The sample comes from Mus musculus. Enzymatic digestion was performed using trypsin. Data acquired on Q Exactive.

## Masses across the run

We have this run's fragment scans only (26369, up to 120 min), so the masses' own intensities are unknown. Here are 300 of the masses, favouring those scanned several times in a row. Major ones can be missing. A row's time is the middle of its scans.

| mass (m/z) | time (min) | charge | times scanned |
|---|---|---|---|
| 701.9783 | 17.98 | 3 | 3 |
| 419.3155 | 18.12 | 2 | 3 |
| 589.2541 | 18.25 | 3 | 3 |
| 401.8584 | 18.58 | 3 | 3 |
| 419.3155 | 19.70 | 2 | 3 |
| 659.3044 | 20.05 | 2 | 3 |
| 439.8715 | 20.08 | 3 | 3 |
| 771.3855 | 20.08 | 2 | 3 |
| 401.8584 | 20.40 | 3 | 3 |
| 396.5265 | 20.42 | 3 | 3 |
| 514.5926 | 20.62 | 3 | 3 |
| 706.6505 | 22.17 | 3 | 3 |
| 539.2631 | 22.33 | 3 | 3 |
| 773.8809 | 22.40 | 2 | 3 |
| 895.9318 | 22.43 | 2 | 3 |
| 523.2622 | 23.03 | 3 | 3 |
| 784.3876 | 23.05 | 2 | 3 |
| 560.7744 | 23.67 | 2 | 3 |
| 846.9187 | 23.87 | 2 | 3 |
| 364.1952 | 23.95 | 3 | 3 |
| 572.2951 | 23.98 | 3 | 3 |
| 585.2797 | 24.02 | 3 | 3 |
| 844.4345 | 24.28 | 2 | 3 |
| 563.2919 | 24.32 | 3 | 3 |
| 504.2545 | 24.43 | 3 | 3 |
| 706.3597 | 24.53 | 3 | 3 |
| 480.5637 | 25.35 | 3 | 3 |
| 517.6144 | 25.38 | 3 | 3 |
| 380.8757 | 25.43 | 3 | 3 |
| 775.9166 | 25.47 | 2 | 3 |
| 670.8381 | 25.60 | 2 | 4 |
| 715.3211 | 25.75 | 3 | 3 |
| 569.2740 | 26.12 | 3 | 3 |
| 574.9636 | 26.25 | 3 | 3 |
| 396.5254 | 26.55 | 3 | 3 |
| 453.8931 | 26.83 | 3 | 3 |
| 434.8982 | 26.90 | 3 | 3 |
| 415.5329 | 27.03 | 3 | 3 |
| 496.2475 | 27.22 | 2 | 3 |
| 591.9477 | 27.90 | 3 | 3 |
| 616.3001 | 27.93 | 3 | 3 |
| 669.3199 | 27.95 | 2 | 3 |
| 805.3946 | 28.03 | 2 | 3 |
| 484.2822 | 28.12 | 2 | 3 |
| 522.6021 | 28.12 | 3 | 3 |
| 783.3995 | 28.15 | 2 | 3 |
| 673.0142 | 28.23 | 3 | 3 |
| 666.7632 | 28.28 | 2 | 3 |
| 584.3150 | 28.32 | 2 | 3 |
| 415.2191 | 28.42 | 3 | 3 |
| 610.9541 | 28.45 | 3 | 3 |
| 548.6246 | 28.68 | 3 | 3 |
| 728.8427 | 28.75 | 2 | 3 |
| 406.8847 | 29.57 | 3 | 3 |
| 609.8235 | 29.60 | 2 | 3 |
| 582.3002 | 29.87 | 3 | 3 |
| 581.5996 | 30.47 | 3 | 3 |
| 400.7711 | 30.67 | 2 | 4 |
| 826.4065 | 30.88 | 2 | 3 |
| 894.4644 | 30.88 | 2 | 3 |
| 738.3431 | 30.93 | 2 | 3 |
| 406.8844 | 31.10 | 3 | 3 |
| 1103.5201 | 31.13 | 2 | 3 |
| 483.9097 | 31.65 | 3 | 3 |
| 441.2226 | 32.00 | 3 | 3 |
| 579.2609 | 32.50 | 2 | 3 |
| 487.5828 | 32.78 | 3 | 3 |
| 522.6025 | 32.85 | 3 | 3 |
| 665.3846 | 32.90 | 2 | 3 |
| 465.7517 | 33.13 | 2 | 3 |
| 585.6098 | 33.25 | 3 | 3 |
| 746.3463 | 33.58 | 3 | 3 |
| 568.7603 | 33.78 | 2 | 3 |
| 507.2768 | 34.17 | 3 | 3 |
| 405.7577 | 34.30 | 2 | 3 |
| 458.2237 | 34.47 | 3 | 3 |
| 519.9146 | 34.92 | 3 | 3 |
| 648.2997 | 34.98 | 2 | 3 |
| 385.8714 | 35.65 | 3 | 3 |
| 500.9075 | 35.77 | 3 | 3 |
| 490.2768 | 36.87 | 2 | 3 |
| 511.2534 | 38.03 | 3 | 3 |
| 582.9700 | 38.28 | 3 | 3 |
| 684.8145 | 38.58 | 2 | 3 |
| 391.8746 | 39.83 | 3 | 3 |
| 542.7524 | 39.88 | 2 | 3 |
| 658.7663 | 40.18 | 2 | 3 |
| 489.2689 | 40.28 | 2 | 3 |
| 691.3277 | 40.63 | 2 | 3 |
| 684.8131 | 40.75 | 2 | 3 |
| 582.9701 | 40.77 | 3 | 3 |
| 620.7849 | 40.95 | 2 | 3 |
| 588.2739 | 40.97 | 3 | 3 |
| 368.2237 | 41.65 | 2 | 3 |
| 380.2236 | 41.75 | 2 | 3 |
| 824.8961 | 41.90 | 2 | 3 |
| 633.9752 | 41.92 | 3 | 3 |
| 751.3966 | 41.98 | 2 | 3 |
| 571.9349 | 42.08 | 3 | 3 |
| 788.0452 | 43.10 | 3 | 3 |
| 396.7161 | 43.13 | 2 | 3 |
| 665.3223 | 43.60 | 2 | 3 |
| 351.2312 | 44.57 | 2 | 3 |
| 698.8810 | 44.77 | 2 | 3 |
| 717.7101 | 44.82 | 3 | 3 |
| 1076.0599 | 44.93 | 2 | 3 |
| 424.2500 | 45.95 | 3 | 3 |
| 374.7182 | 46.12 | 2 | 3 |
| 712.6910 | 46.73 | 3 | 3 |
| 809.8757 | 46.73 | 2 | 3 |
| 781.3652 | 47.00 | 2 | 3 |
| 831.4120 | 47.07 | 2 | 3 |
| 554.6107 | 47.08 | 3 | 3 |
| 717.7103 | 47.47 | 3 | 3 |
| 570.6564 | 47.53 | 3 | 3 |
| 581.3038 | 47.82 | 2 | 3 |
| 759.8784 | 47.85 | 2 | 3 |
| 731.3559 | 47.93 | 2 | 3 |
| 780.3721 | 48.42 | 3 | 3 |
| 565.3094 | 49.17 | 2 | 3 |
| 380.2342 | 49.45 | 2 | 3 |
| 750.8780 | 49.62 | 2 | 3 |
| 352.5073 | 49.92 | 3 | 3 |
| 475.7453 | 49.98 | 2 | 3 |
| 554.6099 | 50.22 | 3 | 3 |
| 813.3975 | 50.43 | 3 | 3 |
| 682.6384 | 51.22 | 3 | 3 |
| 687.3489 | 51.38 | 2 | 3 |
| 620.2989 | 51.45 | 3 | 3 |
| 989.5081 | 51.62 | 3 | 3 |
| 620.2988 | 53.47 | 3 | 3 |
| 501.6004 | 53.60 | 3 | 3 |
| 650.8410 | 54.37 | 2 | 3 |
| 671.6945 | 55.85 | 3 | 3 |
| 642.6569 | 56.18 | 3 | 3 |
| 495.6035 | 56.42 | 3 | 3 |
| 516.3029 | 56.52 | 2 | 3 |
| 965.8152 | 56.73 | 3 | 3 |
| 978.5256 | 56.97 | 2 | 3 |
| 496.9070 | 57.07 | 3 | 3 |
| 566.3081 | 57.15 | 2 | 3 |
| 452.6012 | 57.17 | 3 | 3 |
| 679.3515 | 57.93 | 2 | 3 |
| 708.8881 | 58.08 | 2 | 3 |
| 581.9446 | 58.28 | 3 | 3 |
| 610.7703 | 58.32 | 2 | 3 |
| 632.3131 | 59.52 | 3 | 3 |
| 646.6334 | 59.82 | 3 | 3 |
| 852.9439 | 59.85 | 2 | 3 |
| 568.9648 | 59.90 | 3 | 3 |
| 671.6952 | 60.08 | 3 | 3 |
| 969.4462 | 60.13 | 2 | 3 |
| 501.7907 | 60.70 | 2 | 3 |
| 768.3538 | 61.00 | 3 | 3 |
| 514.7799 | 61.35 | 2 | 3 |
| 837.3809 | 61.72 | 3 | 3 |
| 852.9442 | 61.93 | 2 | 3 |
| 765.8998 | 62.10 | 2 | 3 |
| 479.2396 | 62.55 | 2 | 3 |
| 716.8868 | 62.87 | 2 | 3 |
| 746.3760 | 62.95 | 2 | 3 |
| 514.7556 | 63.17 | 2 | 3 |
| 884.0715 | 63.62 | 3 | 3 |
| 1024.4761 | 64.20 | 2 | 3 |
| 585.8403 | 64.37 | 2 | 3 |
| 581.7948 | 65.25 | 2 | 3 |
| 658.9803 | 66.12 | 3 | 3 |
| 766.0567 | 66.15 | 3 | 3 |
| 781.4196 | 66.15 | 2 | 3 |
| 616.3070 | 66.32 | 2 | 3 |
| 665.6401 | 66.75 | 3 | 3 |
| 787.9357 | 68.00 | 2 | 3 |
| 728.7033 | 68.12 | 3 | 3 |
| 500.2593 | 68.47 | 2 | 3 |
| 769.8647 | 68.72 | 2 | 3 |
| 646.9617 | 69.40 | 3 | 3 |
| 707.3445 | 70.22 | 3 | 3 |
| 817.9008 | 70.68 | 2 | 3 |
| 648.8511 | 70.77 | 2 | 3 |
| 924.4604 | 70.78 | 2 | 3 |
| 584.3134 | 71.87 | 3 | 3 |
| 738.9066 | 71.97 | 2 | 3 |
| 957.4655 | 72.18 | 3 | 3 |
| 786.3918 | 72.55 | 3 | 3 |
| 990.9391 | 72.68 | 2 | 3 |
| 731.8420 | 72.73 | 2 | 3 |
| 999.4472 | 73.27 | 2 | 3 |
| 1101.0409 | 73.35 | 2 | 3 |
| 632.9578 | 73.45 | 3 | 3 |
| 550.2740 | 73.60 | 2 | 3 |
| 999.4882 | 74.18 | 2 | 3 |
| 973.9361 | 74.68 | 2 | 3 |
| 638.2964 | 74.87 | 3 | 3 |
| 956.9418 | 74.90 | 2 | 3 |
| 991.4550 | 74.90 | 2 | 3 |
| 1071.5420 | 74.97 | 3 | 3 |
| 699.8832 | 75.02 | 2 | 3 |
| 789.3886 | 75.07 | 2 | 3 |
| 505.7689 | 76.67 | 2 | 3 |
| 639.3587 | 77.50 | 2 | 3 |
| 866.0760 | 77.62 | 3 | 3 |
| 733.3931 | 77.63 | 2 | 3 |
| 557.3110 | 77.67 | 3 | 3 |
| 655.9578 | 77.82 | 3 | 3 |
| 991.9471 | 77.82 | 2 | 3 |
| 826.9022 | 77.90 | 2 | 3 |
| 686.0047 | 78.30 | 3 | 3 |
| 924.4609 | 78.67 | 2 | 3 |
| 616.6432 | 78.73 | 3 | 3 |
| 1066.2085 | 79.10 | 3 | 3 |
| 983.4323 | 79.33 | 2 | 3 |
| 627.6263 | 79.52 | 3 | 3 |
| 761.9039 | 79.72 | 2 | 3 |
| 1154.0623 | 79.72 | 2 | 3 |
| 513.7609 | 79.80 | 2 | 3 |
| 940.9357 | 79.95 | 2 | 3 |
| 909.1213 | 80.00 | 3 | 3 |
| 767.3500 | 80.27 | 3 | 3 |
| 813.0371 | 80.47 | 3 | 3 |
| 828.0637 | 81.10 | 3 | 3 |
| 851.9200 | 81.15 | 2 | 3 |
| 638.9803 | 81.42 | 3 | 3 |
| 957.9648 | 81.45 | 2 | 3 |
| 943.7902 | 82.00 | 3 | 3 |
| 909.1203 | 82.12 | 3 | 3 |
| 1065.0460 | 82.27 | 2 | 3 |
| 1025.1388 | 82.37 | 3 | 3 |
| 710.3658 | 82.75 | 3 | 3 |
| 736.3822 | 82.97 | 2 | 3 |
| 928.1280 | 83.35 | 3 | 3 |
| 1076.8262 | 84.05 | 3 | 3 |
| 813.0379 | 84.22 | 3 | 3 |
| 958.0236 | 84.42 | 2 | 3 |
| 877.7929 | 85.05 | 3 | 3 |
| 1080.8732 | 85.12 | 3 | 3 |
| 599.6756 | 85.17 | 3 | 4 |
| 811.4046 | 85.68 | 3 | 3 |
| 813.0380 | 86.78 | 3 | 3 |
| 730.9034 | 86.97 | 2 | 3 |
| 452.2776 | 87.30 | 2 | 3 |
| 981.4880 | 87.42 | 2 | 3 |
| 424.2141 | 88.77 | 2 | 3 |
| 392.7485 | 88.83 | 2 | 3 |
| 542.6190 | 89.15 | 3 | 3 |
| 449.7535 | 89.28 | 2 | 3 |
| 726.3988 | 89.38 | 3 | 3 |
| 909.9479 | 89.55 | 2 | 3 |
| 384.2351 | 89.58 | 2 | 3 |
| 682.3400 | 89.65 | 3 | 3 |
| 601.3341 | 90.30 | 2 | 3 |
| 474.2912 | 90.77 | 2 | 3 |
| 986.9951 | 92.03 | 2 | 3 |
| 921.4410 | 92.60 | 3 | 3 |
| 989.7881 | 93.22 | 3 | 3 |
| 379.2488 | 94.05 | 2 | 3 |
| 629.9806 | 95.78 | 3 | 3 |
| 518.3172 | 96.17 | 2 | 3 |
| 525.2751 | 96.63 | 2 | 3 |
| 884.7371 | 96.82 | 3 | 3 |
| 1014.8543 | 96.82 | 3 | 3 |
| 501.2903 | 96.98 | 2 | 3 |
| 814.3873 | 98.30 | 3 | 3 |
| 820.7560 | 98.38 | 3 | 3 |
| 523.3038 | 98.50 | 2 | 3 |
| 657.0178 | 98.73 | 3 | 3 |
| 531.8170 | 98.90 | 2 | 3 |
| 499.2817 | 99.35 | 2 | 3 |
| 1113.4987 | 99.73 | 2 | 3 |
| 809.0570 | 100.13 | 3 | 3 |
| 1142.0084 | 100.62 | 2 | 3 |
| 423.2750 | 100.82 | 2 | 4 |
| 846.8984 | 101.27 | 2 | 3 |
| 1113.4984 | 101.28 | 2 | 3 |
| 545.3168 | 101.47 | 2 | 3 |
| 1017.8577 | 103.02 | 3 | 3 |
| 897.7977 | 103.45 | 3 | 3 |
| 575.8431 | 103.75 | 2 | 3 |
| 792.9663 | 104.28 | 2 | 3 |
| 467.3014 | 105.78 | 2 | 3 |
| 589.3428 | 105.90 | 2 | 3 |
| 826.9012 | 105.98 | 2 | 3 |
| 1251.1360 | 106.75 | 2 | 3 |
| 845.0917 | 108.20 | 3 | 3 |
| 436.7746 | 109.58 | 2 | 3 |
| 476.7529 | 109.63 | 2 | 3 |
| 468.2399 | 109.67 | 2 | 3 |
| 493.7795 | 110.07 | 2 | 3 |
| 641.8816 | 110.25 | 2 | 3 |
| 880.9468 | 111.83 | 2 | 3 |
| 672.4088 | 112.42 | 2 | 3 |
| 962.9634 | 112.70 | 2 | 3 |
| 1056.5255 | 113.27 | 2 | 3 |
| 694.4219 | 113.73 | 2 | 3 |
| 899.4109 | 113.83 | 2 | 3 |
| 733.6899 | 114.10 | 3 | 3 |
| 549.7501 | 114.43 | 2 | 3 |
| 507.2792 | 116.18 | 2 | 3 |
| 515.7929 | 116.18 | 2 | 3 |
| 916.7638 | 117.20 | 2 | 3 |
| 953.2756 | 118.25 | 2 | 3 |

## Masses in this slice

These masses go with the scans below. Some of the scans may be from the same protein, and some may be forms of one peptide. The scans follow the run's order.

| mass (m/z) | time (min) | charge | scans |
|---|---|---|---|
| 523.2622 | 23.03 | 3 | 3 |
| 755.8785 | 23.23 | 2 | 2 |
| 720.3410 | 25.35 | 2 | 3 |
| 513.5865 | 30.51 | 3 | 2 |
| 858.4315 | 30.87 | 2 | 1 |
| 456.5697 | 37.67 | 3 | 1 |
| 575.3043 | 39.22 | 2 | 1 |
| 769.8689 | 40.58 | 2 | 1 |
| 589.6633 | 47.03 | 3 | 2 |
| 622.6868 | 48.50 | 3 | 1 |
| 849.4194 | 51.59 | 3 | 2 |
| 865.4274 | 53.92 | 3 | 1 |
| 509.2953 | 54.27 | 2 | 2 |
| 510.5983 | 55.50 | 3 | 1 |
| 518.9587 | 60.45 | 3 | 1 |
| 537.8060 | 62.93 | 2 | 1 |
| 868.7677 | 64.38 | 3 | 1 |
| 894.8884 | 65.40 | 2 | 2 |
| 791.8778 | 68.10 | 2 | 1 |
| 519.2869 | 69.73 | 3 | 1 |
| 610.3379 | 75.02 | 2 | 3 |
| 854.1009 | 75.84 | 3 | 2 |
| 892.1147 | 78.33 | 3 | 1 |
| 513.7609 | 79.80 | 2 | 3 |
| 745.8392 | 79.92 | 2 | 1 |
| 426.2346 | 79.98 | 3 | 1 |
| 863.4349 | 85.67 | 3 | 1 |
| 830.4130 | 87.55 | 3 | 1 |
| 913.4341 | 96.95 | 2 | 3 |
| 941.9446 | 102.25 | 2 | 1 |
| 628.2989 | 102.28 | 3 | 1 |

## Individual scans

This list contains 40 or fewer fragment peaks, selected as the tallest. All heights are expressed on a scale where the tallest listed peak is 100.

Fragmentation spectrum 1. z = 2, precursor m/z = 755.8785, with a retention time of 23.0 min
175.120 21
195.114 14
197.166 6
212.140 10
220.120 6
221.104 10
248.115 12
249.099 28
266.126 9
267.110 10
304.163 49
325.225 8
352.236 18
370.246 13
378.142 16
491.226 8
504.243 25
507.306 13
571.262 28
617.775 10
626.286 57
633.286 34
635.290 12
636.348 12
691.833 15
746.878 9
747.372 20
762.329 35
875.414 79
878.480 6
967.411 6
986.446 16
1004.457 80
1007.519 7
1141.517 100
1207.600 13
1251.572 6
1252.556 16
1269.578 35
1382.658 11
Annotation: 175.120 -> y1+; 304.163 -> y2+; 504.243 -> y4+; 633.286 -> y5+; 762.329 -> y6+; 875.414 -> y7+; 1004.457 -> y8+; 1141.517 -> y9+; 571.262 -> y9++; 1269.578 -> y10+; 635.290 -> y10++; 1382.658 -> y11+; 691.833 -> y11++; 370.246 -> b3+; 507.306 -> b4+; 636.348 -> b5+; 878.480 -> b7+; 1007.519 -> b8+; 1207.600 -> b10+; 986.446 -> y8-H2O+; 1251.572 -> y10-H2O+; 1252.556 -> y10-NH3+; 626.286 -> y10-H2O++; 352.236 -> b3-H2O+; 746.878 -> parent-H2O++; 747.372 -> parent-NH3++; 249.099 -> int HE-H2O; 266.126 -> int QH; 267.110 -> int HE
Shortlist:
- KIQHELEEAEER: 50%
- KLQHELEEAEER: 50%
I/L variants: identical fragment masses.
Source protein: Myosin-2 (Myh2, G3UW82) (or a close relative)

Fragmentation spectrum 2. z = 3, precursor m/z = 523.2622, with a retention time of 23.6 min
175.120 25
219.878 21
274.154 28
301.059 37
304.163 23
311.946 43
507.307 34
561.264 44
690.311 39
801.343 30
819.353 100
Annotation: 175.120 -> y1+; 304.163 -> y2+; 561.264 -> y4+; 690.311 -> y5+; 819.353 -> y6+; 507.307 -> b4+; 801.343 -> y6-H2O+
Shortlist:
- KIQHELEEAE[Carbamidomethyl]ER: 35%
- KLQHELEEAE[Carbamidomethyl]ER: 35%
I/L variants: identical fragment masses.
Source protein: Myosin-2 (Myh2, G3UW82) (or a close relative), if the peptide is right

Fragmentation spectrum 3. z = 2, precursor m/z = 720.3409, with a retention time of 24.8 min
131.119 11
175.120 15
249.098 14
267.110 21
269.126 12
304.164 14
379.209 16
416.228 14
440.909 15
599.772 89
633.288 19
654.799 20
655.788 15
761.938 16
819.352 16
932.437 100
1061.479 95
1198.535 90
Annotation: 175.120 -> y1+; 304.164 -> y2+; 633.288 -> y5+; 819.352 -> y6+; 932.437 -> y7+; 1061.479 -> y8+; 1198.535 -> y9+; 599.772 -> y9++; 379.209 -> b3+; 654.799 -> y10-H2O++; 249.098 -> int HE-H2O; 267.110 -> int HE
Shortlist:
- IQHELE[Carbamidomethyl]EAEER: 35%
- LQHELE[Carbamidomethyl]EAEER: 35%
I/L variants: identical fragment masses.
Source protein: Myosin-2 (Myh2, G3UW82) (or a close relative), if the peptide is right

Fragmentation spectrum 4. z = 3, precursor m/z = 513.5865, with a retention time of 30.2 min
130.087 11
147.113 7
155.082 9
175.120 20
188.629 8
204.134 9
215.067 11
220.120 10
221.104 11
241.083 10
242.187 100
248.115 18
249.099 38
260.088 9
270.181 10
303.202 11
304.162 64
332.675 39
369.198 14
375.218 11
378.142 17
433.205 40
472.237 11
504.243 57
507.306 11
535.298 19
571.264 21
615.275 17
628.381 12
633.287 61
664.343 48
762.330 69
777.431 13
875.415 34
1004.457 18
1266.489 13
Annotation: 175.120 -> y1+; 304.162 -> y2+; 433.205 -> y3+; 504.243 -> y4+; 633.287 -> y5+; 762.330 -> y6+; 875.415 -> y7+; 1004.457 -> y8+; 571.264 -> y9++; 270.181 -> b2+; 535.298 -> b4+; 664.343 -> b5+; 332.675 -> b5++; 777.431 -> b6+; 615.275 -> y5-H2O+; 242.187 -> a2+; 507.306 -> a4+
Shortlist:
- K[Formyl]IQHELEEAEER: 70%
- [Formyl]-KIQHELEEAEER: 10%
- [Formyl]-KLQHELEEAEER: 10%
Source protein: Myosin-2 (Myh2, G3UW82) (or a close relative)

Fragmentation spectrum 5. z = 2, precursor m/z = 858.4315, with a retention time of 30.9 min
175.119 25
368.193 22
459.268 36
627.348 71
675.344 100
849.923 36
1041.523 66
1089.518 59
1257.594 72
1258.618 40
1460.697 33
Annotation: 175.119 -> y1+; 459.268 -> y3+; 675.344 -> y5+; 1089.518 -> y9+; 1460.697 -> y12+; 627.348 -> b5+; 1041.523 -> b9+; 1257.594 -> b11+; 368.193 -> b3-NH3+; 849.923 -> parent-NH3++
Shortlist:
- VRELEGEVESEQK[Formyl]R: 40%
Source protein: Myosin-2 (Myh2, G3UW82), if the peptide is right

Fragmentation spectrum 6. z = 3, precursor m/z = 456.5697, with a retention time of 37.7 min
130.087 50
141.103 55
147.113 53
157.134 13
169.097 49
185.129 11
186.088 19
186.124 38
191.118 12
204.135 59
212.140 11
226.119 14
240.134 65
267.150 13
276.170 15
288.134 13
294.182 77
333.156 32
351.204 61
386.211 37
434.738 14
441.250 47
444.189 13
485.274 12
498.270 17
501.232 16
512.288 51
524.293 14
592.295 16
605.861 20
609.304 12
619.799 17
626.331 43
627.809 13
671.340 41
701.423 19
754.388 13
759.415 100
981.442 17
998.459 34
Annotation: 147.113 -> y1+; 294.182 -> y2+; 441.250 -> y3+; 512.288 -> y4+; 626.331 -> y5+; 754.388 -> y7+; 998.459 -> y9+; 592.295 -> y10++; 627.809 -> y11++; 185.129 -> b2+; 485.274 -> b4+; 671.340 -> b6+; 130.087 -> y1-NH3+; 276.170 -> y2-H2O+; 609.304 -> y5-NH3+; 981.442 -> y9-NH3+; 157.134 -> a2+; 186.088 -> int AN; 333.156 -> int NAF; 501.232 -> int AK[Carbamidomethyl]DE
Shortlist:
- IAK[Carbamidomethyl]DEGANAFFK: 60%
- [Carbamidomethyl]-IAKDEGANAFFK: 5%
Localization is not certain.
Source protein: ADP/ATP translocase 1 (Slc25a4, P48962), if the peptide is right

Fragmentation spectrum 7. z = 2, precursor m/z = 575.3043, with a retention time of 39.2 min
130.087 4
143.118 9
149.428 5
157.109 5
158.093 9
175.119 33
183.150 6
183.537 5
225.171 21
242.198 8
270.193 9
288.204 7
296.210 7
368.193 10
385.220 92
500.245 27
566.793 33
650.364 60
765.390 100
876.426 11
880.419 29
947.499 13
Annotation: 175.119 -> y1+; 650.364 -> y6+; 765.390 -> y7+; 880.419 -> y8+; 270.193 -> b2+; 385.220 -> b3+; 500.245 -> b4+; 876.426 -> b8+; 157.109 -> y1-H2O+; 158.093 -> y1-NH3+; 368.193 -> b3-NH3+; 242.198 -> a2+; 566.793 -> parent-NH3++
Shortlist:
- RLN[Deamidated]DFASAVR: 99%
Source protein: Cytochrome c oxidase subunit 5A, mitochondrial (Cox5a, P12787)

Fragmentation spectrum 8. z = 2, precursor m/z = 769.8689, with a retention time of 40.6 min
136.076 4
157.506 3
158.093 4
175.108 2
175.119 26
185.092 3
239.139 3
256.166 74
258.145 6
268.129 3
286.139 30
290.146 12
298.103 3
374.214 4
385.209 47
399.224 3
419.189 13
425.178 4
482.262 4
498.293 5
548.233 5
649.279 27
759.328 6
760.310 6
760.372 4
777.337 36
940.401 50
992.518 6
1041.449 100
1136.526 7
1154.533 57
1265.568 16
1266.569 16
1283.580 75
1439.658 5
Annotation: 175.119 -> y1+; 290.146 -> y2+; 419.189 -> y3+; 548.233 -> y4+; 649.279 -> y5+; 777.337 -> y6+; 940.401 -> y7+; 1041.449 -> y8+; 1154.533 -> y9+; 1283.580 -> y10+; 1439.658 -> y11+; 256.166 -> b2+; 385.209 -> b3+; 498.293 -> b4+; 158.093 -> y1-NH3+; 759.328 -> y6-H2O+; 760.310 -> y6-NH3+; 1136.526 -> y9-H2O+; 1265.568 -> y10-H2O+; 239.139 -> b2-NH3+; 258.145 -> int K[Formyl]E-CO; 268.129 -> int K[Formyl]E-H2O; 286.139 -> int K[Formyl]E; 399.224 -> int K[Formyl]EL; 136.076 -> Y immonium; 1266.569 -> y10-H2O+ isotope
Shortlist:
- VK[Formyl]ELTYQTEEDR: 90%
Source protein: Myosin-2 (Myh2, G3UW82) (or a close relative)

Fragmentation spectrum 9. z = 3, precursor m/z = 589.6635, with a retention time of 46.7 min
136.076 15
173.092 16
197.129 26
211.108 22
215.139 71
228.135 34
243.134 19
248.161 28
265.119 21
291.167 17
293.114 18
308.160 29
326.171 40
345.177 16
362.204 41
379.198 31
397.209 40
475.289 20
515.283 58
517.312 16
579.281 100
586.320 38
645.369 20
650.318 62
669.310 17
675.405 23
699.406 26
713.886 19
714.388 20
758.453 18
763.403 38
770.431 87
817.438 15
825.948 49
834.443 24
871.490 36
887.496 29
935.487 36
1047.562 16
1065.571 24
Annotation: 248.161 -> y2+; 362.204 -> y3+; 475.289 -> y4+; 675.405 -> y6+; 713.886 -> y12++; 770.431 -> y13++; 228.135 -> b2+; 345.177 -> y3-NH3+; 173.092 -> y3-NH3++; 825.948 -> y14-NH3++; 211.108 -> b2-NH3+; 714.388 -> y12++ isotope
Shortlist:
- VQLLH[Carbamidomethyl]TQNTSLINTK: 65%
Source protein: Myosin-2 (Myh2, G3UW82) (or a close relative), if the peptide is right

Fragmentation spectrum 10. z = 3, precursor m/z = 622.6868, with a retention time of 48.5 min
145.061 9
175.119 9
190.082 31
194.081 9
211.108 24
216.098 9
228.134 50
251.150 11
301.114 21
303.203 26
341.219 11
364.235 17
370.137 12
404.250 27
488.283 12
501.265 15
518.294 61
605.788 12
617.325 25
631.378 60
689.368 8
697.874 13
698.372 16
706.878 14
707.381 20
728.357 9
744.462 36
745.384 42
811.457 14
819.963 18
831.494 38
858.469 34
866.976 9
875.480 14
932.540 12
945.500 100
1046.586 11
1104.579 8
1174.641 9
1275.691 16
Annotation: 303.203 -> y2+; 404.250 -> y3+; 518.294 -> y4+; 631.378 -> y5+; 744.462 -> y6+; 831.494 -> y7+; 932.540 -> y8+; 1046.586 -> y9+; 1174.641 -> y10+; 1275.691 -> y11+; 706.878 -> y12++; 819.963 -> y14++; 228.134 -> b2+; 341.219 -> b3+; 501.265 -> y4-NH3+; 697.874 -> y12-H2O++; 698.372 -> y12-NH3++; 811.457 -> y14-NH3++; 875.480 -> y15-NH3++; 211.108 -> b2-NH3+; 1104.579 -> b10-H2O+; 216.098 -> int NT; 251.150 -> int LH; 364.235 -> int LLH; 707.381 -> y12++ isotope
Shortlist:
- VQLLHTQNTSLINTK[Formyl]K: 85%
Source protein: Myosin-2 (Myh2, G3UW82) (or a close relative)

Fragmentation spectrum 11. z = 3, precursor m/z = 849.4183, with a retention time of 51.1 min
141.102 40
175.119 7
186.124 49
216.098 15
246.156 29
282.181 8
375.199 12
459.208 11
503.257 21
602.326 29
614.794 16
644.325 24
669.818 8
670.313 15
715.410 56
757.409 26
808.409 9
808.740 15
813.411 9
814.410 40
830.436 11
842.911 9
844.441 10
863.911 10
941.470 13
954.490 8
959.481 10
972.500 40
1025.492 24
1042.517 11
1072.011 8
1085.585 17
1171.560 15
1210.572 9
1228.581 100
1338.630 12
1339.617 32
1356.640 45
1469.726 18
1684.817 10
Annotation: 175.119 -> y1+; 246.156 -> y2+; 375.199 -> y3+; 503.257 -> y4+; 602.326 -> y5+; 715.410 -> y6+; 830.436 -> y7+; 959.481 -> y8+; 813.411 -> y7-NH3+; 941.470 -> y8-H2O+; 459.208 -> int LETD
Shortlist:
- K[Glutaryl]LETDISQIQGEMEDIVQEAR: 35%
Source protein: Myosin-2 (Myh2, G3UW82) (or a close relative), if the peptide is right

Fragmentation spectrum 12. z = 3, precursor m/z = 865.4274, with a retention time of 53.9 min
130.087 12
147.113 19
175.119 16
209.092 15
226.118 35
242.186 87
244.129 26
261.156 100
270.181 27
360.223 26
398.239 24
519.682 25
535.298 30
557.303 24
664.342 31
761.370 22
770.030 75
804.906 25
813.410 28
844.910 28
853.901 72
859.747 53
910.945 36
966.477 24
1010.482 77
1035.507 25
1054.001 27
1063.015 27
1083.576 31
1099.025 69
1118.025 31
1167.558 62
Annotation: 147.113 -> y1+; 261.156 -> y2+; 360.223 -> y3+; 844.910 -> y15++; 1099.025 -> y19++; 270.181 -> b2+; 398.239 -> b3+; 535.298 -> b4+; 664.342 -> b5+; 1035.507 -> b8+; 853.901 -> b14++; 1010.482 -> b17++; 1054.001 -> b18++; 1118.025 -> b19++; 1167.558 -> b20++; 130.087 -> y1-NH3+; 244.129 -> y2-NH3+; 557.303 -> y5-H2O+; 242.186 -> a2+; 859.747 -> parent-NH3+++
Shortlist:
- K[Formyl]IQHELEEAEERADIAESQVNK: 80%
- [Formyl]-KIQHELEEAEERADIAESQVNK: 5%
- [Formyl]-KLQHELEEAEERADIAESQVNK: 5%
Source protein: Myosin-2 (Myh2, G3UW82) (or a close relative)

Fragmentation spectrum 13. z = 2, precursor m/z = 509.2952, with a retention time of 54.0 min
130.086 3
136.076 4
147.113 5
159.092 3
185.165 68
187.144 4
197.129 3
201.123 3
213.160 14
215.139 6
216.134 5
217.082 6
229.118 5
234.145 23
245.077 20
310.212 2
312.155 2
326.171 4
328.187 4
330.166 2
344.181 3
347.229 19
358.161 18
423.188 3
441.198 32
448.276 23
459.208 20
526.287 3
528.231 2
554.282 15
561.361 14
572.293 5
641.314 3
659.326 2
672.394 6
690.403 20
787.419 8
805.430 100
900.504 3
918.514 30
Annotation: 147.113 -> y1+; 234.145 -> y2+; 347.229 -> y3+; 448.276 -> y4+; 561.361 -> y5+; 690.403 -> y6+; 805.430 -> y7+; 918.514 -> y8+; 213.160 -> b2+; 328.187 -> b3+; 130.086 -> y1-NH3+; 216.134 -> y2-H2O+; 672.394 -> y6-H2O+; 787.419 -> y7-H2O+; 900.504 -> y8-H2O+; 185.165 -> a2+; 187.144 -> int LT-CO; 197.129 -> int LT-H2O; 201.123 -> int LS; 215.139 -> int LT; 217.082 -> int DE-CO; 229.118 -> int LD; 245.077 -> int DE; 326.171 -> int ELT-H2O; 344.181 -> int ELT; 358.161 -> int LDE; 459.208 -> int DELT
Shortlist:
- VLDELTLSK: 99%

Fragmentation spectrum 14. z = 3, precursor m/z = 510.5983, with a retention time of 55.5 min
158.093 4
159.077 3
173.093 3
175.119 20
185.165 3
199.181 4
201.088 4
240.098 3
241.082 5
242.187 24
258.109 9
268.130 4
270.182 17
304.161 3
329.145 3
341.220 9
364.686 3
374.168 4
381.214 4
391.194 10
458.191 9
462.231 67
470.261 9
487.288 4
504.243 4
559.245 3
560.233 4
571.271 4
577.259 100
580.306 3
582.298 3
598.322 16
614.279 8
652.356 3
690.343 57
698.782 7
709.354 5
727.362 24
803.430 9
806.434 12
Annotation: 175.119 -> y1+; 304.161 -> y2+; 391.194 -> y3+; 462.231 -> y4+; 577.259 -> y5+; 690.343 -> y6+; 803.430 -> y7+; 270.182 -> b2+; 341.220 -> b3+; 470.261 -> b4+; 598.322 -> b5+; 727.362 -> b6+; 158.093 -> y1-NH3+; 374.168 -> y3-NH3+; 559.245 -> y5-H2O+; 560.233 -> y5-NH3+; 580.306 -> b5-H2O+; 709.354 -> b6-H2O+; 242.187 -> a2+; 159.077 -> int AS; 173.093 -> int AE-CO; 201.088 -> int AE; 240.098 -> int EQ-H2O; 258.109 -> int EQ; 329.145 -> int AEQ; 458.191 -> int AEQE
Shortlist:
- K[Formyl]IAEQELLDASER: 60%
- [Formyl]-KIAEQELLDASER: 30%
Localization is not certain.
Source protein: Myosin-2 (Myh2, G3UW82) (or a close relative)

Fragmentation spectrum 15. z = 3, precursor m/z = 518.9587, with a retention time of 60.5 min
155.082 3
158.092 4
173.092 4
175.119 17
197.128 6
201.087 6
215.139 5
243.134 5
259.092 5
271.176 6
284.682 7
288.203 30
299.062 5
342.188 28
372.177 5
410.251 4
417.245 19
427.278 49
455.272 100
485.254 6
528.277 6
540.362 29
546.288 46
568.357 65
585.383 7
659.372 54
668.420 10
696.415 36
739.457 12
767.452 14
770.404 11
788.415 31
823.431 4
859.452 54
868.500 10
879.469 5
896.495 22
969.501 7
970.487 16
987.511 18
Annotation: 175.119 -> y1+; 288.203 -> y2+; 417.245 -> y3+; 546.288 -> y4+; 659.372 -> y5+; 788.415 -> y6+; 859.452 -> y7+; 987.511 -> y8+; 342.188 -> b3+; 455.272 -> b4+; 568.357 -> b5+; 284.682 -> b5++; 696.415 -> b6+; 767.452 -> b7+; 896.495 -> b8+; 158.092 -> y1-NH3+; 271.176 -> y2-NH3+; 528.277 -> y4-H2O+; 770.404 -> y6-H2O+; 969.501 -> y8-H2O+; 970.487 -> y8-NH3+; 485.254 -> y8-H2O++; 879.469 -> b8-NH3+; 427.278 -> a4+; 540.362 -> a5+; 668.420 -> a6+; 739.457 -> a7+; 868.500 -> a8+; 173.092 -> int AE-CO; 201.087 -> int AE; 215.139 -> int EI-CO; 243.134 -> int EI; 259.092 -> int EE; 372.177 -> int EIE
Shortlist:
- RANLLQAEIEELR: 99%
Source protein: Myosin-2 (Myh2, G3UW82) (or a close relative)

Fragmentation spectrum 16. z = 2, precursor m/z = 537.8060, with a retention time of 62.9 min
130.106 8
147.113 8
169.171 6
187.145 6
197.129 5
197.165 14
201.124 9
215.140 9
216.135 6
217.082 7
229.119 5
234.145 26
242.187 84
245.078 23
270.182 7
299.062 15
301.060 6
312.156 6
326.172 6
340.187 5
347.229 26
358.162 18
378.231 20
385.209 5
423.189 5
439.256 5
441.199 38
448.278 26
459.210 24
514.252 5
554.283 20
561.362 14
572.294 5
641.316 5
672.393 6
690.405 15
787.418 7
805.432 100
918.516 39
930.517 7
Compared with scan 13, the neutral mass is about 57.02 Da heavier. The peaks in common include that scan's y1+, y2+, y3+, y4+, y5+, y6+, y7+ and y8+. Shifted by that mass: that scan's b2+ to 270.182, b3+ to 385.209.
Annotation: 147.113 -> y1+; 234.145 -> y2+; 347.229 -> y3+; 448.278 -> y4+; 561.362 -> y5+; 690.405 -> y6+; 805.432 -> y7+; 918.516 -> y8+; 270.182 -> b2+; 385.209 -> b3+; 514.252 -> b4+; 216.135 -> y2-H2O+; 672.393 -> y6-H2O+; 787.418 -> y7-H2O+; 242.187 -> a2+; 187.145 -> int LT-CO; 197.129 -> int LT-H2O; 201.124 -> int LS; 215.140 -> int LT; 217.082 -> int DE-CO; 229.119 -> int LD; 245.078 -> int DE; 358.162 -> int LDE; 459.210 -> int DELT
Shortlist:
- [Carbamidomethyl]-VLDELTLSK: 85%

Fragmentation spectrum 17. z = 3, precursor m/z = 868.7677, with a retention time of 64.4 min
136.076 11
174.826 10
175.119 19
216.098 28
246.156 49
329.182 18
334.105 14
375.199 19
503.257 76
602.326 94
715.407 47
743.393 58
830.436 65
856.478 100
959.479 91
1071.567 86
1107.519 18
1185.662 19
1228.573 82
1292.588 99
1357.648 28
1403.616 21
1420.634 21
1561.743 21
Annotation: 175.119 -> y1+; 246.156 -> y2+; 375.199 -> y3+; 503.257 -> y4+; 602.326 -> y5+; 715.407 -> y6+; 830.436 -> y7+; 959.479 -> y8+; 1292.588 -> y11+; 1420.634 -> y12+; 743.393 -> b6+; 856.478 -> b7+; 1071.567 -> b9+; 1228.573 -> y11-CH4SO+; 1403.616 -> y12-NH3+; 216.098 -> int SQ; 329.182 -> int ISQ; 334.105 -> int GEM[Oxidation]
Shortlist:
- KK[Formyl]LETDISQIQGEM[Oxidation]EDIVQEAR: 80%
Source protein: Myosin-2 (Myh2, G3UW82) (or a close relative), if the peptide is right

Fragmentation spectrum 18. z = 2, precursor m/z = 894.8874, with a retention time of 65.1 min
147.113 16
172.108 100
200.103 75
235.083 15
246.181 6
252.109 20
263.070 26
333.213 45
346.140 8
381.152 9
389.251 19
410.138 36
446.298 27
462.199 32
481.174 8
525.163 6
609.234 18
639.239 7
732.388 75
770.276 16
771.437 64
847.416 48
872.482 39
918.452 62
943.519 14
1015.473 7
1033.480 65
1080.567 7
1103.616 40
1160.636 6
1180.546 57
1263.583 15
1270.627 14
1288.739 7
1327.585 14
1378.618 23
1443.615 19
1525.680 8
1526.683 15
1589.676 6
Annotation: 147.113 -> y1+; 246.181 -> y2+; 333.213 -> y3+; 446.298 -> y4+; 732.388 -> y8+; 847.416 -> y9+; 918.452 -> y10+; 1033.480 -> y11+; 1180.546 -> y12+; 1327.585 -> y13+; 1589.676 -> y15+; 200.103 -> b2+; 462.199 -> b4+; 609.234 -> b5+; 1015.473 -> y11-H2O+; 1263.583 -> y13-CH4SO+; 1378.618 -> y14-CH4SO+; 1525.680 -> y15-CH4SO+; 172.108 -> a2+; 263.070 -> int DM[Oxidation]; 410.138 -> int FDM[Oxidation]; 481.174 -> int AFDM[Oxidation]; 525.163 -> int DM[Oxidation]FD
Shortlist:
- [Carbamidomethyl]-AAFDM[Oxidation]FDADGGGDISVK: 70%
Source protein: Troponin C, skeletal muscle (Tnnc2, P20801), if the peptide is right

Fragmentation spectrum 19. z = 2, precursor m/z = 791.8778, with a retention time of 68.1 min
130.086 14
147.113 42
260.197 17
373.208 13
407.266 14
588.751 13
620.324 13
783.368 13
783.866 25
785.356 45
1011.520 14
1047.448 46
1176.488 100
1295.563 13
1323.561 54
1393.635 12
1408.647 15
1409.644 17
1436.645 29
Annotation: 147.113 -> y1+; 260.197 -> y2+; 407.266 -> y3+; 620.324 -> y10++; 785.356 -> b7+; 1047.448 -> b9+; 1176.488 -> b10+; 588.751 -> b10++; 1323.561 -> b11+; 1436.645 -> b12+; 130.086 -> y1-NH3+; 1295.563 -> a11+; 1408.647 -> a12+; 783.368 -> parent-NH3++; 1409.644 -> a12+ isotope
Shortlist:
- NNDGRIDFDEFLK: 99%
Source protein: Troponin C, skeletal muscle (Tnnc2, P20801)

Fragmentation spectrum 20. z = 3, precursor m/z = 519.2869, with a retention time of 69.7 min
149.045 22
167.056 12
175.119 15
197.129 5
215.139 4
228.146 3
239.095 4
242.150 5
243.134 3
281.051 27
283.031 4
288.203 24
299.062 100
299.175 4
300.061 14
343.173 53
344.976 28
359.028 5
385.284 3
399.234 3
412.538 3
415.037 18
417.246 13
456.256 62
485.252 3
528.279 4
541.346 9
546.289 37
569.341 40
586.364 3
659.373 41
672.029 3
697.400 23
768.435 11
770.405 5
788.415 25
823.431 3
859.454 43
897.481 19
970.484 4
Relative to scan 15, this peptide measures about 0.98 Da heavier. Recurring here: that scan's y1+, y2+, y3+, y4+, y5+, y6+ and y7+. Moved by the same mass: that scan's b3+ to 343.173, b4+ to 456.256, b5+ to 569.341, b6+ to 697.400, b7+ to 768.435.
Annotation: 175.119 -> y1+; 288.203 -> y2+; 417.246 -> y3+; 546.289 -> y4+; 659.373 -> y5+; 788.415 -> y6+; 859.454 -> y7+; 228.146 -> b2+; 343.173 -> b3+; 456.256 -> b4+; 569.341 -> b5+; 697.400 -> b6+; 768.435 -> b7+; 897.481 -> b8+; 399.234 -> y3-H2O+; 528.279 -> y4-H2O+; 770.405 -> y6-H2O+; 970.484 -> y8-NH3+; 485.252 -> y8-H2O++; 541.346 -> a5+; 215.139 -> int EI-CO; 242.150 -> int LQ; 243.134 -> int EI
Shortlist:
- RAN[Deamidated]LLQAEIEELR: 99%
Source protein: Myosin-2 (Myh2, G3UW82) (or a close relative)

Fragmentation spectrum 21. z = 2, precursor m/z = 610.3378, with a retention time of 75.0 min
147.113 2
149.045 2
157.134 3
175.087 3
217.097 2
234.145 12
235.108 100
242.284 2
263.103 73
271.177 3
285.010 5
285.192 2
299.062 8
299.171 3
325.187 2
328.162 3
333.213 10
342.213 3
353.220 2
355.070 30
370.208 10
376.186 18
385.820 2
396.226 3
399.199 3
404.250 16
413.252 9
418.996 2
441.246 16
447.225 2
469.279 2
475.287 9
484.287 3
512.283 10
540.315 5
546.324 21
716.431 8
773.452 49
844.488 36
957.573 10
Annotation: 147.113 -> y1+; 234.145 -> y2+; 333.213 -> y3+; 404.250 -> y4+; 475.287 -> y5+; 546.324 -> y6+; 716.431 -> y8+; 773.452 -> y9+; 844.488 -> y10+; 957.573 -> y11+; 263.103 -> b2+; 376.186 -> b3+; 447.225 -> b4+; 235.108 -> a2+; 299.171 -> int LAGG
Shortlist:
- DFLAGGIAAAVSK: 99%
Source protein: ADP/ATP translocase 1 (Slc25a4, P48962)

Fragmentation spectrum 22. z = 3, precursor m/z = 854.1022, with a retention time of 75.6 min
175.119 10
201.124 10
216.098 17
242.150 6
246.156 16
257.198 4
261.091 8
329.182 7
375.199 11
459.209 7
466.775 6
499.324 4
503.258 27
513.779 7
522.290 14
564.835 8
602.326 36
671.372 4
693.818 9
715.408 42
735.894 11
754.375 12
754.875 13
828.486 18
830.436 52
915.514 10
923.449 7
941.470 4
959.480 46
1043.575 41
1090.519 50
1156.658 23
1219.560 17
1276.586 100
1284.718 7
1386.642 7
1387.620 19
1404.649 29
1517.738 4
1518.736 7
Annotation: 175.119 -> y1+; 246.156 -> y2+; 375.199 -> y3+; 503.258 -> y4+; 602.326 -> y5+; 830.436 -> y7+; 959.480 -> y8+; 1090.519 -> y9+; 1219.560 -> y10+; 1276.586 -> y11+; 1404.649 -> y12+; 1517.738 -> y13+; 257.198 -> b2+; 499.324 -> b4+; 828.486 -> b7+; 915.514 -> b8+; 1043.575 -> b9+; 522.290 -> b9++; 1156.658 -> b10+; 1284.718 -> b11+; 671.372 -> b12++; 735.894 -> b13++; 923.449 -> b16++; 941.470 -> y8-H2O+; 1386.642 -> y12-H2O+; 1387.620 -> y12-NH3+; 693.818 -> y12-H2O++; 513.779 -> b9-NH3++; 201.124 -> int IS; 216.098 -> int SQ; 242.150 -> int QI; 261.091 -> int EM; 329.182 -> int ISQ; 459.209 -> int LETD; 1518.736 -> y13+ isotope
Shortlist:
- KKLETDISQIQGEMEDIVQEAR: 99%
Source protein: Myosin-2 (Myh2, G3UW82) (or a close relative)

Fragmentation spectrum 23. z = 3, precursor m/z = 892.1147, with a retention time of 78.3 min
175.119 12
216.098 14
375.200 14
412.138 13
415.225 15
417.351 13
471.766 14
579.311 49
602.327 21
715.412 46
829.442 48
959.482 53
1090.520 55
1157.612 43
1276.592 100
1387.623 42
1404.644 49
Compared with scan 22, this peptide measures about 114.04 Da heavier. Recurring here: scan 22's y1+, y3+, y5+, y8+, y9+, y11+ and y12+. Moved by the same mass, divided by the ion's charge: scan 22's b9+ to 1157.612, b9++ to 579.311.
Annotation: 175.119 -> y1+; 375.200 -> y3+; 602.327 -> y5+; 715.412 -> y6+; 959.482 -> y8+; 1090.520 -> y9+; 1276.592 -> y11+; 1404.644 -> y12+; 829.442 -> b6+; 415.225 -> b6++; 471.766 -> b7++; 1157.612 -> b9+; 579.311 -> b9++; 1387.623 -> y12-NH3+; 216.098 -> int SQ
Shortlist:
- K[Glutaryl]KLETDISQIQGEMEDIVQEAR: 55%
- KK[Glutaryl]LETDISQIQGEMEDIVQEAR: 30%
Localization is not certain.
Source protein: Myosin-2 (Myh2, G3UW82) (or a close relative)

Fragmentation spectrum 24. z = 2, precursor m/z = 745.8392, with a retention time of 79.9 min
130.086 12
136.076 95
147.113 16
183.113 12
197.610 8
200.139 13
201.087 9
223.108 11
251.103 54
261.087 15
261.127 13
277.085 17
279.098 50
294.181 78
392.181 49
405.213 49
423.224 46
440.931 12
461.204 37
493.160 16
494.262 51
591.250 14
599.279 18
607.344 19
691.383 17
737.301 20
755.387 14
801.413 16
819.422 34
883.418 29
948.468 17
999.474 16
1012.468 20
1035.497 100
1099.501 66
Annotation: 147.113 -> y1+; 294.181 -> y2+; 423.224 -> y3+; 494.262 -> y4+; 607.344 -> y5+; 883.418 -> y7+; 1012.468 -> y8+; 1099.501 -> y9+; 279.098 -> b2+; 392.181 -> b3+; 737.301 -> b6+; 130.086 -> y1-NH3+; 405.213 -> y3-H2O+; 819.422 -> y7-CH4SO+; 948.468 -> y8-CH4SO+; 1035.497 -> y9-CH4SO+; 261.087 -> b2-H2O+; 461.204 -> b4-H2O+; 251.103 -> a2+; 201.087 -> int AE; 261.127 -> int M[Oxidation]I; 277.085 -> int EM[Oxidation]; 493.160 -> int SEEM[Oxidation]; 136.076 -> Y immonium
Shortlist:
- [Formyl]-SYLSEEM[Oxidation]IAEFK: 90%
Source protein: Troponin C, skeletal muscle (Tnnc2, P20801)

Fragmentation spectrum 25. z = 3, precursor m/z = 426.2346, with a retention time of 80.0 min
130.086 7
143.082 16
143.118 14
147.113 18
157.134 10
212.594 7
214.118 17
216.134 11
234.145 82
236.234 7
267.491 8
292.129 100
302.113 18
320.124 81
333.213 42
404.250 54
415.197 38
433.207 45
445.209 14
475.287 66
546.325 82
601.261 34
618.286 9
Compared with scan 21, the neutral mass is about 57.02 Da heavier. Recurring here: that scan's y1+, y2+, y3+, y4+, y5+ and y6+. Shifted by that mass: that scan's b2+ to 320.124, b3+ to 433.207.
Annotation: 147.113 -> y1+; 234.145 -> y2+; 333.213 -> y3+; 404.250 -> y4+; 475.287 -> y5+; 546.325 -> y6+; 320.124 -> b2+; 433.207 -> b3+; 618.286 -> b6+; 130.086 -> y1-NH3+; 216.134 -> y2-H2O+; 302.113 -> b2-H2O+; 415.197 -> b3-H2O+; 292.129 -> a2+; 143.082 -> int AA; 214.118 -> int AAA
Shortlist:
- [Carbamidomethyl]-DFLAGGIAAAVSK: 65%
- D[Carbamidomethyl]FLAGGIAAAVSK: 5%
Localization is not certain.
Source protein: ADP/ATP translocase 1 (Slc25a4, P48962), if the peptide is right

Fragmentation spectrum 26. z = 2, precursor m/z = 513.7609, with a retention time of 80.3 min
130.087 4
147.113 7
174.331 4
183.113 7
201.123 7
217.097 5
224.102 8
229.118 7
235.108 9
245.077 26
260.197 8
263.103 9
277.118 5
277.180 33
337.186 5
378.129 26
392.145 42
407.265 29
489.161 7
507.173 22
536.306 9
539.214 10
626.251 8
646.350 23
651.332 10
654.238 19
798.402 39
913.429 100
Relative to scan 19, this peptide measures about 556.23 Da lighter. Recurring here: that scan's y1+, y2+ and y3+. Shifted by that mass: that scan's b7+ to 229.118 (b2+ here).
Annotation: 147.113 -> y1+; 260.197 -> y2+; 407.265 -> y3+; 536.306 -> y4+; 651.332 -> y5+; 798.402 -> y6+; 913.429 -> y7+; 229.118 -> b2+; 130.087 -> y1-NH3+; 201.123 -> a2+; 235.108 -> int DF-CO; 245.077 -> int DE; 263.103 -> int DF; 277.118 -> int EF; 378.129 -> int DFD; 392.145 -> int FDE; 507.173 -> int DFDE; 539.214 -> int FDEF
Shortlist:
- IDFDEFLK: 99%
Source protein: Troponin C, skeletal muscle (Tnnc2, P20801)

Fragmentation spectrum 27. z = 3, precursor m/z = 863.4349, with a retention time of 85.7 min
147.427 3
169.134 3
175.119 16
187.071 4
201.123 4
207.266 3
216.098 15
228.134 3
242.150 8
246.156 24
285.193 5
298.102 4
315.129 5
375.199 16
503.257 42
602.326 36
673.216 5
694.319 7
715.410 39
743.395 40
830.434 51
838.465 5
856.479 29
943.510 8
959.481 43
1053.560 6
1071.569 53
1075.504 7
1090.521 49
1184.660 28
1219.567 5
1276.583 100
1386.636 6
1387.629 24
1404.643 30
Compared with scan 22, this peptide measures about 28.00 Da heavier. The peaks in common include that scan's y4+, y5+, y7+, y8+, y9+, y10+, y11+ and y12+. Moved by the same mass: scan 22's b2+ to 285.193, b7+ to 856.479, b8+ to 943.510, b9+ to 1071.569, b10+ to 1184.660.
Annotation: 175.119 -> y1+; 246.156 -> y2+; 375.199 -> y3+; 503.257 -> y4+; 602.326 -> y5+; 715.410 -> y6+; 830.434 -> y7+; 959.481 -> y8+; 1090.521 -> y9+; 1219.567 -> y10+; 1276.583 -> y11+; 1404.643 -> y12+; 285.193 -> b2+; 743.395 -> b6+; 856.479 -> b7+; 943.510 -> b8+; 1071.569 -> b9+; 1184.660 -> b10+; 1386.636 -> y12-H2O+; 1387.629 -> y12-NH3+; 694.319 -> y12-NH3++; 838.465 -> b7-H2O+; 1053.560 -> b9-H2O+; 187.071 -> int GE; 201.123 -> int IS; 216.098 -> int SQ; 228.134 -> int VQ; 242.150 -> int QI; 315.129 -> int QGE
Shortlist:
- KK[Formyl]LETDISQIQGEMEDIVQEAR: 85%
Source protein: Myosin-2 (Myh2, G3UW82) (or a close relative)

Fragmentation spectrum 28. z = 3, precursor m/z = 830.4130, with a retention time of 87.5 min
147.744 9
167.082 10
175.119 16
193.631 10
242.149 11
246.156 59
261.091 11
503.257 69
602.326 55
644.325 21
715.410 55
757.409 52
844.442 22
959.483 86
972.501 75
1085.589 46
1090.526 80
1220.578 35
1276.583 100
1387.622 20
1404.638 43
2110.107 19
Relative to scan 22, this peptide measures about 71.07 Da lighter. Shared peaks include that scan's y1+, y2+, y4+, y5+, y8+, y9+, y11+ and y12+. Shifted by that mass: scan 22's b7+ to 757.409 (b6+ here), b8+ to 844.442 (b7+ here), b9+ to 972.501 (b8+ here), b10+ to 1085.589 (b9+ here).
Annotation: 175.119 -> y1+; 246.156 -> y2+; 503.257 -> y4+; 602.326 -> y5+; 715.410 -> y6+; 959.483 -> y8+; 1090.526 -> y9+; 1276.583 -> y11+; 1404.638 -> y12+; 644.325 -> b5+; 757.409 -> b6+; 844.442 -> b7+; 972.501 -> b8+; 1085.589 -> b9+; 1387.622 -> y12-NH3+; 242.149 -> int QI; 261.091 -> int EM
Shortlist:
- [Carbamidomethyl]-KLETDISQIQGEMEDIVQEAR: 70%
Source protein: Myosin-2 (Myh2, G3UW82) (or a close relative), if the peptide is right

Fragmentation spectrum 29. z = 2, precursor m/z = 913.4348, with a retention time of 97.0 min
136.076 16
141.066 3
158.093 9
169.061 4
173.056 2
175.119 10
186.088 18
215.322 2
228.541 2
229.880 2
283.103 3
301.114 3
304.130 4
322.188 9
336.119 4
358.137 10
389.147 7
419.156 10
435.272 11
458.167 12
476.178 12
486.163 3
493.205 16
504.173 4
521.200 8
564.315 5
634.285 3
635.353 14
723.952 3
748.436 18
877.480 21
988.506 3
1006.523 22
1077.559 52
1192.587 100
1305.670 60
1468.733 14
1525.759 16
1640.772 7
Annotation: 175.119 -> y1+; 322.188 -> y2+; 435.272 -> y3+; 564.315 -> y4+; 635.353 -> y5+; 748.436 -> y6+; 877.480 -> y7+; 1006.523 -> y8+; 1077.559 -> y9+; 1192.587 -> y10+; 1305.670 -> y11+; 1468.733 -> y12+; 1525.759 -> y13+; 1640.772 -> y14+; 186.088 -> b2+; 301.114 -> b3+; 358.137 -> b4+; 521.200 -> b5+; 634.285 -> b6+; 988.506 -> y8-H2O+; 169.061 -> b2-NH3+; 283.103 -> b3-H2O+; 504.173 -> b5-NH3+; 158.093 -> a2+; 493.205 -> a5+; 173.056 -> int DG; 336.119 -> int DGY; 136.076 -> Y immonium
Shortlist:
- NADGYIDAEELAEIFR: 99%
Source protein: Troponin C, skeletal muscle (Tnnc2, P20801)

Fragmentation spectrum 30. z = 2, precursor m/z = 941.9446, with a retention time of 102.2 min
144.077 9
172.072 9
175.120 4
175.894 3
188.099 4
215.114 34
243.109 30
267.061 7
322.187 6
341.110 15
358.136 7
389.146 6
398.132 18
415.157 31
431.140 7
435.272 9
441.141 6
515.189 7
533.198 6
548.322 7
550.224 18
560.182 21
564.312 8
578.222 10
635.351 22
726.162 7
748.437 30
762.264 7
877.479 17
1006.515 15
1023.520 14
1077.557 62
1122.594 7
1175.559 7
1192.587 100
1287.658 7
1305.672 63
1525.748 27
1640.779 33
Compared with scan 29, the neutral mass is about 57.02 Da heavier. Shared peaks include scan 29's y6+, y7+, y8+, y9+, y10+, y11+, y13+ and y14+. Moved by the same mass: scan 29's b2+ to 243.109, b3+ to 358.136, b4+ to 415.157, b5+ to 578.222.
Annotation: 175.120 -> y1+; 322.187 -> y2+; 435.272 -> y3+; 564.312 -> y4+; 635.351 -> y5+; 748.437 -> y6+; 877.479 -> y7+; 1006.515 -> y8+; 1077.557 -> y9+; 1192.587 -> y10+; 1305.672 -> y11+; 1525.748 -> y13+; 1640.779 -> y14+; 172.072 -> b1+; 243.109 -> b2+; 358.136 -> b3+; 415.157 -> b4+; 578.222 -> b5+; 1175.559 -> y10-NH3+; 1287.658 -> y11-H2O+; 341.110 -> b3-NH3+; 398.132 -> b4-NH3+; 144.077 -> a1+; 215.114 -> a2+; 550.224 -> a5+
Shortlist:
- [Carbamidomethyl]-NADGYIDAEELAEIFR: 85%
Source protein: Troponin C, skeletal muscle (Tnnc2, P20801)

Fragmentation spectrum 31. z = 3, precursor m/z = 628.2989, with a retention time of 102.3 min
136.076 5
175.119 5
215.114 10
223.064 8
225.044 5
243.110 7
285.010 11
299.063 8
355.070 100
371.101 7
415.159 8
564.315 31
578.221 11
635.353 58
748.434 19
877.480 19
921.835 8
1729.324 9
Same neutral mass as scan 30, in a different charge state and at about the same time. The peaks in common include scan 30's b2+, b4+, b5+, y1+, y4+, y5+, y6+ and y7+.
Annotation: 175.119 -> y1+; 564.315 -> y4+; 635.353 -> y5+; 748.434 -> y6+; 877.480 -> y7+; 243.110 -> b2+; 415.159 -> b4+; 578.221 -> b5+; 215.114 -> a2+; 136.076 -> Y immonium
Shortlist:
- [Carbamidomethyl]-NADGYIDAEELAEIFR: 70%
Source protein: Troponin C, skeletal muscle (Tnnc2, P20801), if the peptide is right

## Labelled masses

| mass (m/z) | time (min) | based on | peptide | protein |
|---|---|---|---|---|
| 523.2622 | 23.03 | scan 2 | KIQHELEEAE[Carbamidomethyl]ER (only a guess) | Myh2 (or a close relative), if the peptide is right |
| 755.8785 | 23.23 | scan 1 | KIQHELEEAEER (I or L uncertain) | Myh2 (or a close relative) |
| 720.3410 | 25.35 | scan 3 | IQHELE[Carbamidomethyl]EAEER (only a guess) | Myh2 (or a close relative), if the peptide is right |
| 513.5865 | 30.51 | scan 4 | K[Formyl]IQHELEEAEER (site uncertain) | Myh2 (or a close relative) |
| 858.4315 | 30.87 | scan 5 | VRELEGEVESEQK[Formyl]R (only a guess) | Myh2, if the peptide is right |
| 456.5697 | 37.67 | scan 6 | IAK[Carbamidomethyl]DEGANAFFK (uncertain) | Slc25a4, if the peptide is right |
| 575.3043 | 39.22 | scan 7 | RLN[Deamidated]DFASAVR | Cox5a |
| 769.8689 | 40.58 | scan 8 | VK[Formyl]ELTYQTEEDR | Myh2 (or a close relative) |
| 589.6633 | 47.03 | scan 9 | VQLLH[Carbamidomethyl]TQNTSLINTK (uncertain) | Myh2 (or a close relative), if the peptide is right |
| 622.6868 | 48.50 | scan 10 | VQLLHTQNTSLINTK[Formyl]K | Myh2 (or a close relative) |
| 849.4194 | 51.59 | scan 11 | K[Glutaryl]LETDISQIQGEMEDIVQEAR (only a guess) | Myh2 (or a close relative), if the peptide is right |
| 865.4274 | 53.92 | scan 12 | K[Formyl]IQHELEEAEERADIAESQVNK (site uncertain) | Myh2 (or a close relative) |
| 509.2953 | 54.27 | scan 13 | VLDELTLSK | - |
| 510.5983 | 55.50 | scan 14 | K[Formyl]IAEQELLDASER (site uncertain) | Myh2 (or a close relative) |
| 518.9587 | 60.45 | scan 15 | RANLLQAEIEELR | Myh2 (or a close relative) |
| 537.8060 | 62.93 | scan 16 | [Carbamidomethyl]-VLDELTLSK | - |
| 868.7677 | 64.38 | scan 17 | KK[Formyl]LETDISQIQGEM[Oxidation]EDIVQEAR (uncertain) | Myh2 (or a close relative), if the peptide is right |
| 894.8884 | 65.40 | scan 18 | [Carbamidomethyl]-AAFDM[Oxidation]FDADGGGDISVK (uncertain) | Tnnc2, if the peptide is right |
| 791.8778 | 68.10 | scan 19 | NNDGRIDFDEFLK | Tnnc2 |
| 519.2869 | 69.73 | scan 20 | RAN[Deamidated]LLQAEIEELR | Myh2 (or a close relative) |
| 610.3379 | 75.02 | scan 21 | DFLAGGIAAAVSK | Slc25a4 |
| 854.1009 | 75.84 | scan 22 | KKLETDISQIQGEMEDIVQEAR | Myh2 (or a close relative) |
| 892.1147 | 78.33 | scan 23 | K[Glutaryl]KLETDISQIQGEMEDIVQEAR (site uncertain) | Myh2 (or a close relative) |
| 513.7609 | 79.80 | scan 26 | IDFDEFLK | Tnnc2 |
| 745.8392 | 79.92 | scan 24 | [Formyl]-SYLSEEM[Oxidation]IAEFK | Tnnc2 |
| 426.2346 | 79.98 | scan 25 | [Carbamidomethyl]-DFLAGGIAAAVSK (uncertain) | Slc25a4, if the peptide is right |
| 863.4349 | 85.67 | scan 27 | KK[Formyl]LETDISQIQGEMEDIVQEAR | Myh2 (or a close relative) |
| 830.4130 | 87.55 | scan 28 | [Carbamidomethyl]-KLETDISQIQGEMEDIVQEAR (uncertain) | Myh2 (or a close relative), if the peptide is right |
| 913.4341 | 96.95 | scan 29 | NADGYIDAEELAEIFR | Tnnc2 |
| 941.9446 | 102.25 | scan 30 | [Carbamidomethyl]-NADGYIDAEELAEIFR | Tnnc2 |
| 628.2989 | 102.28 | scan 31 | [Carbamidomethyl]-NADGYIDAEELAEIFR (uncertain) | Tnnc2, if the peptide is right |

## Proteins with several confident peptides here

- Scans 1, 4, 8, 10, 12, 14, 15, 20, 22, 23 and 27: 7 peptides of Myosin-2 (Myh2, G3UW82). These scans cover residues 1684-1696, 1707-1756, 1854-1865 and 1905-1926 of its 1942 residues. Each could also come from a close relative. Scans 2, 3, 5, 9, 11, 17 and 28 may belong here too.
- Scans 19, 24, 26, 29 and 30: 4 peptides of Troponin C, skeletal muscle (Tnnc2, P20801). These scans cover residues 10-21, 106-121 and 142-154 of its 160 residues. Scans 18 and 31 may belong here too.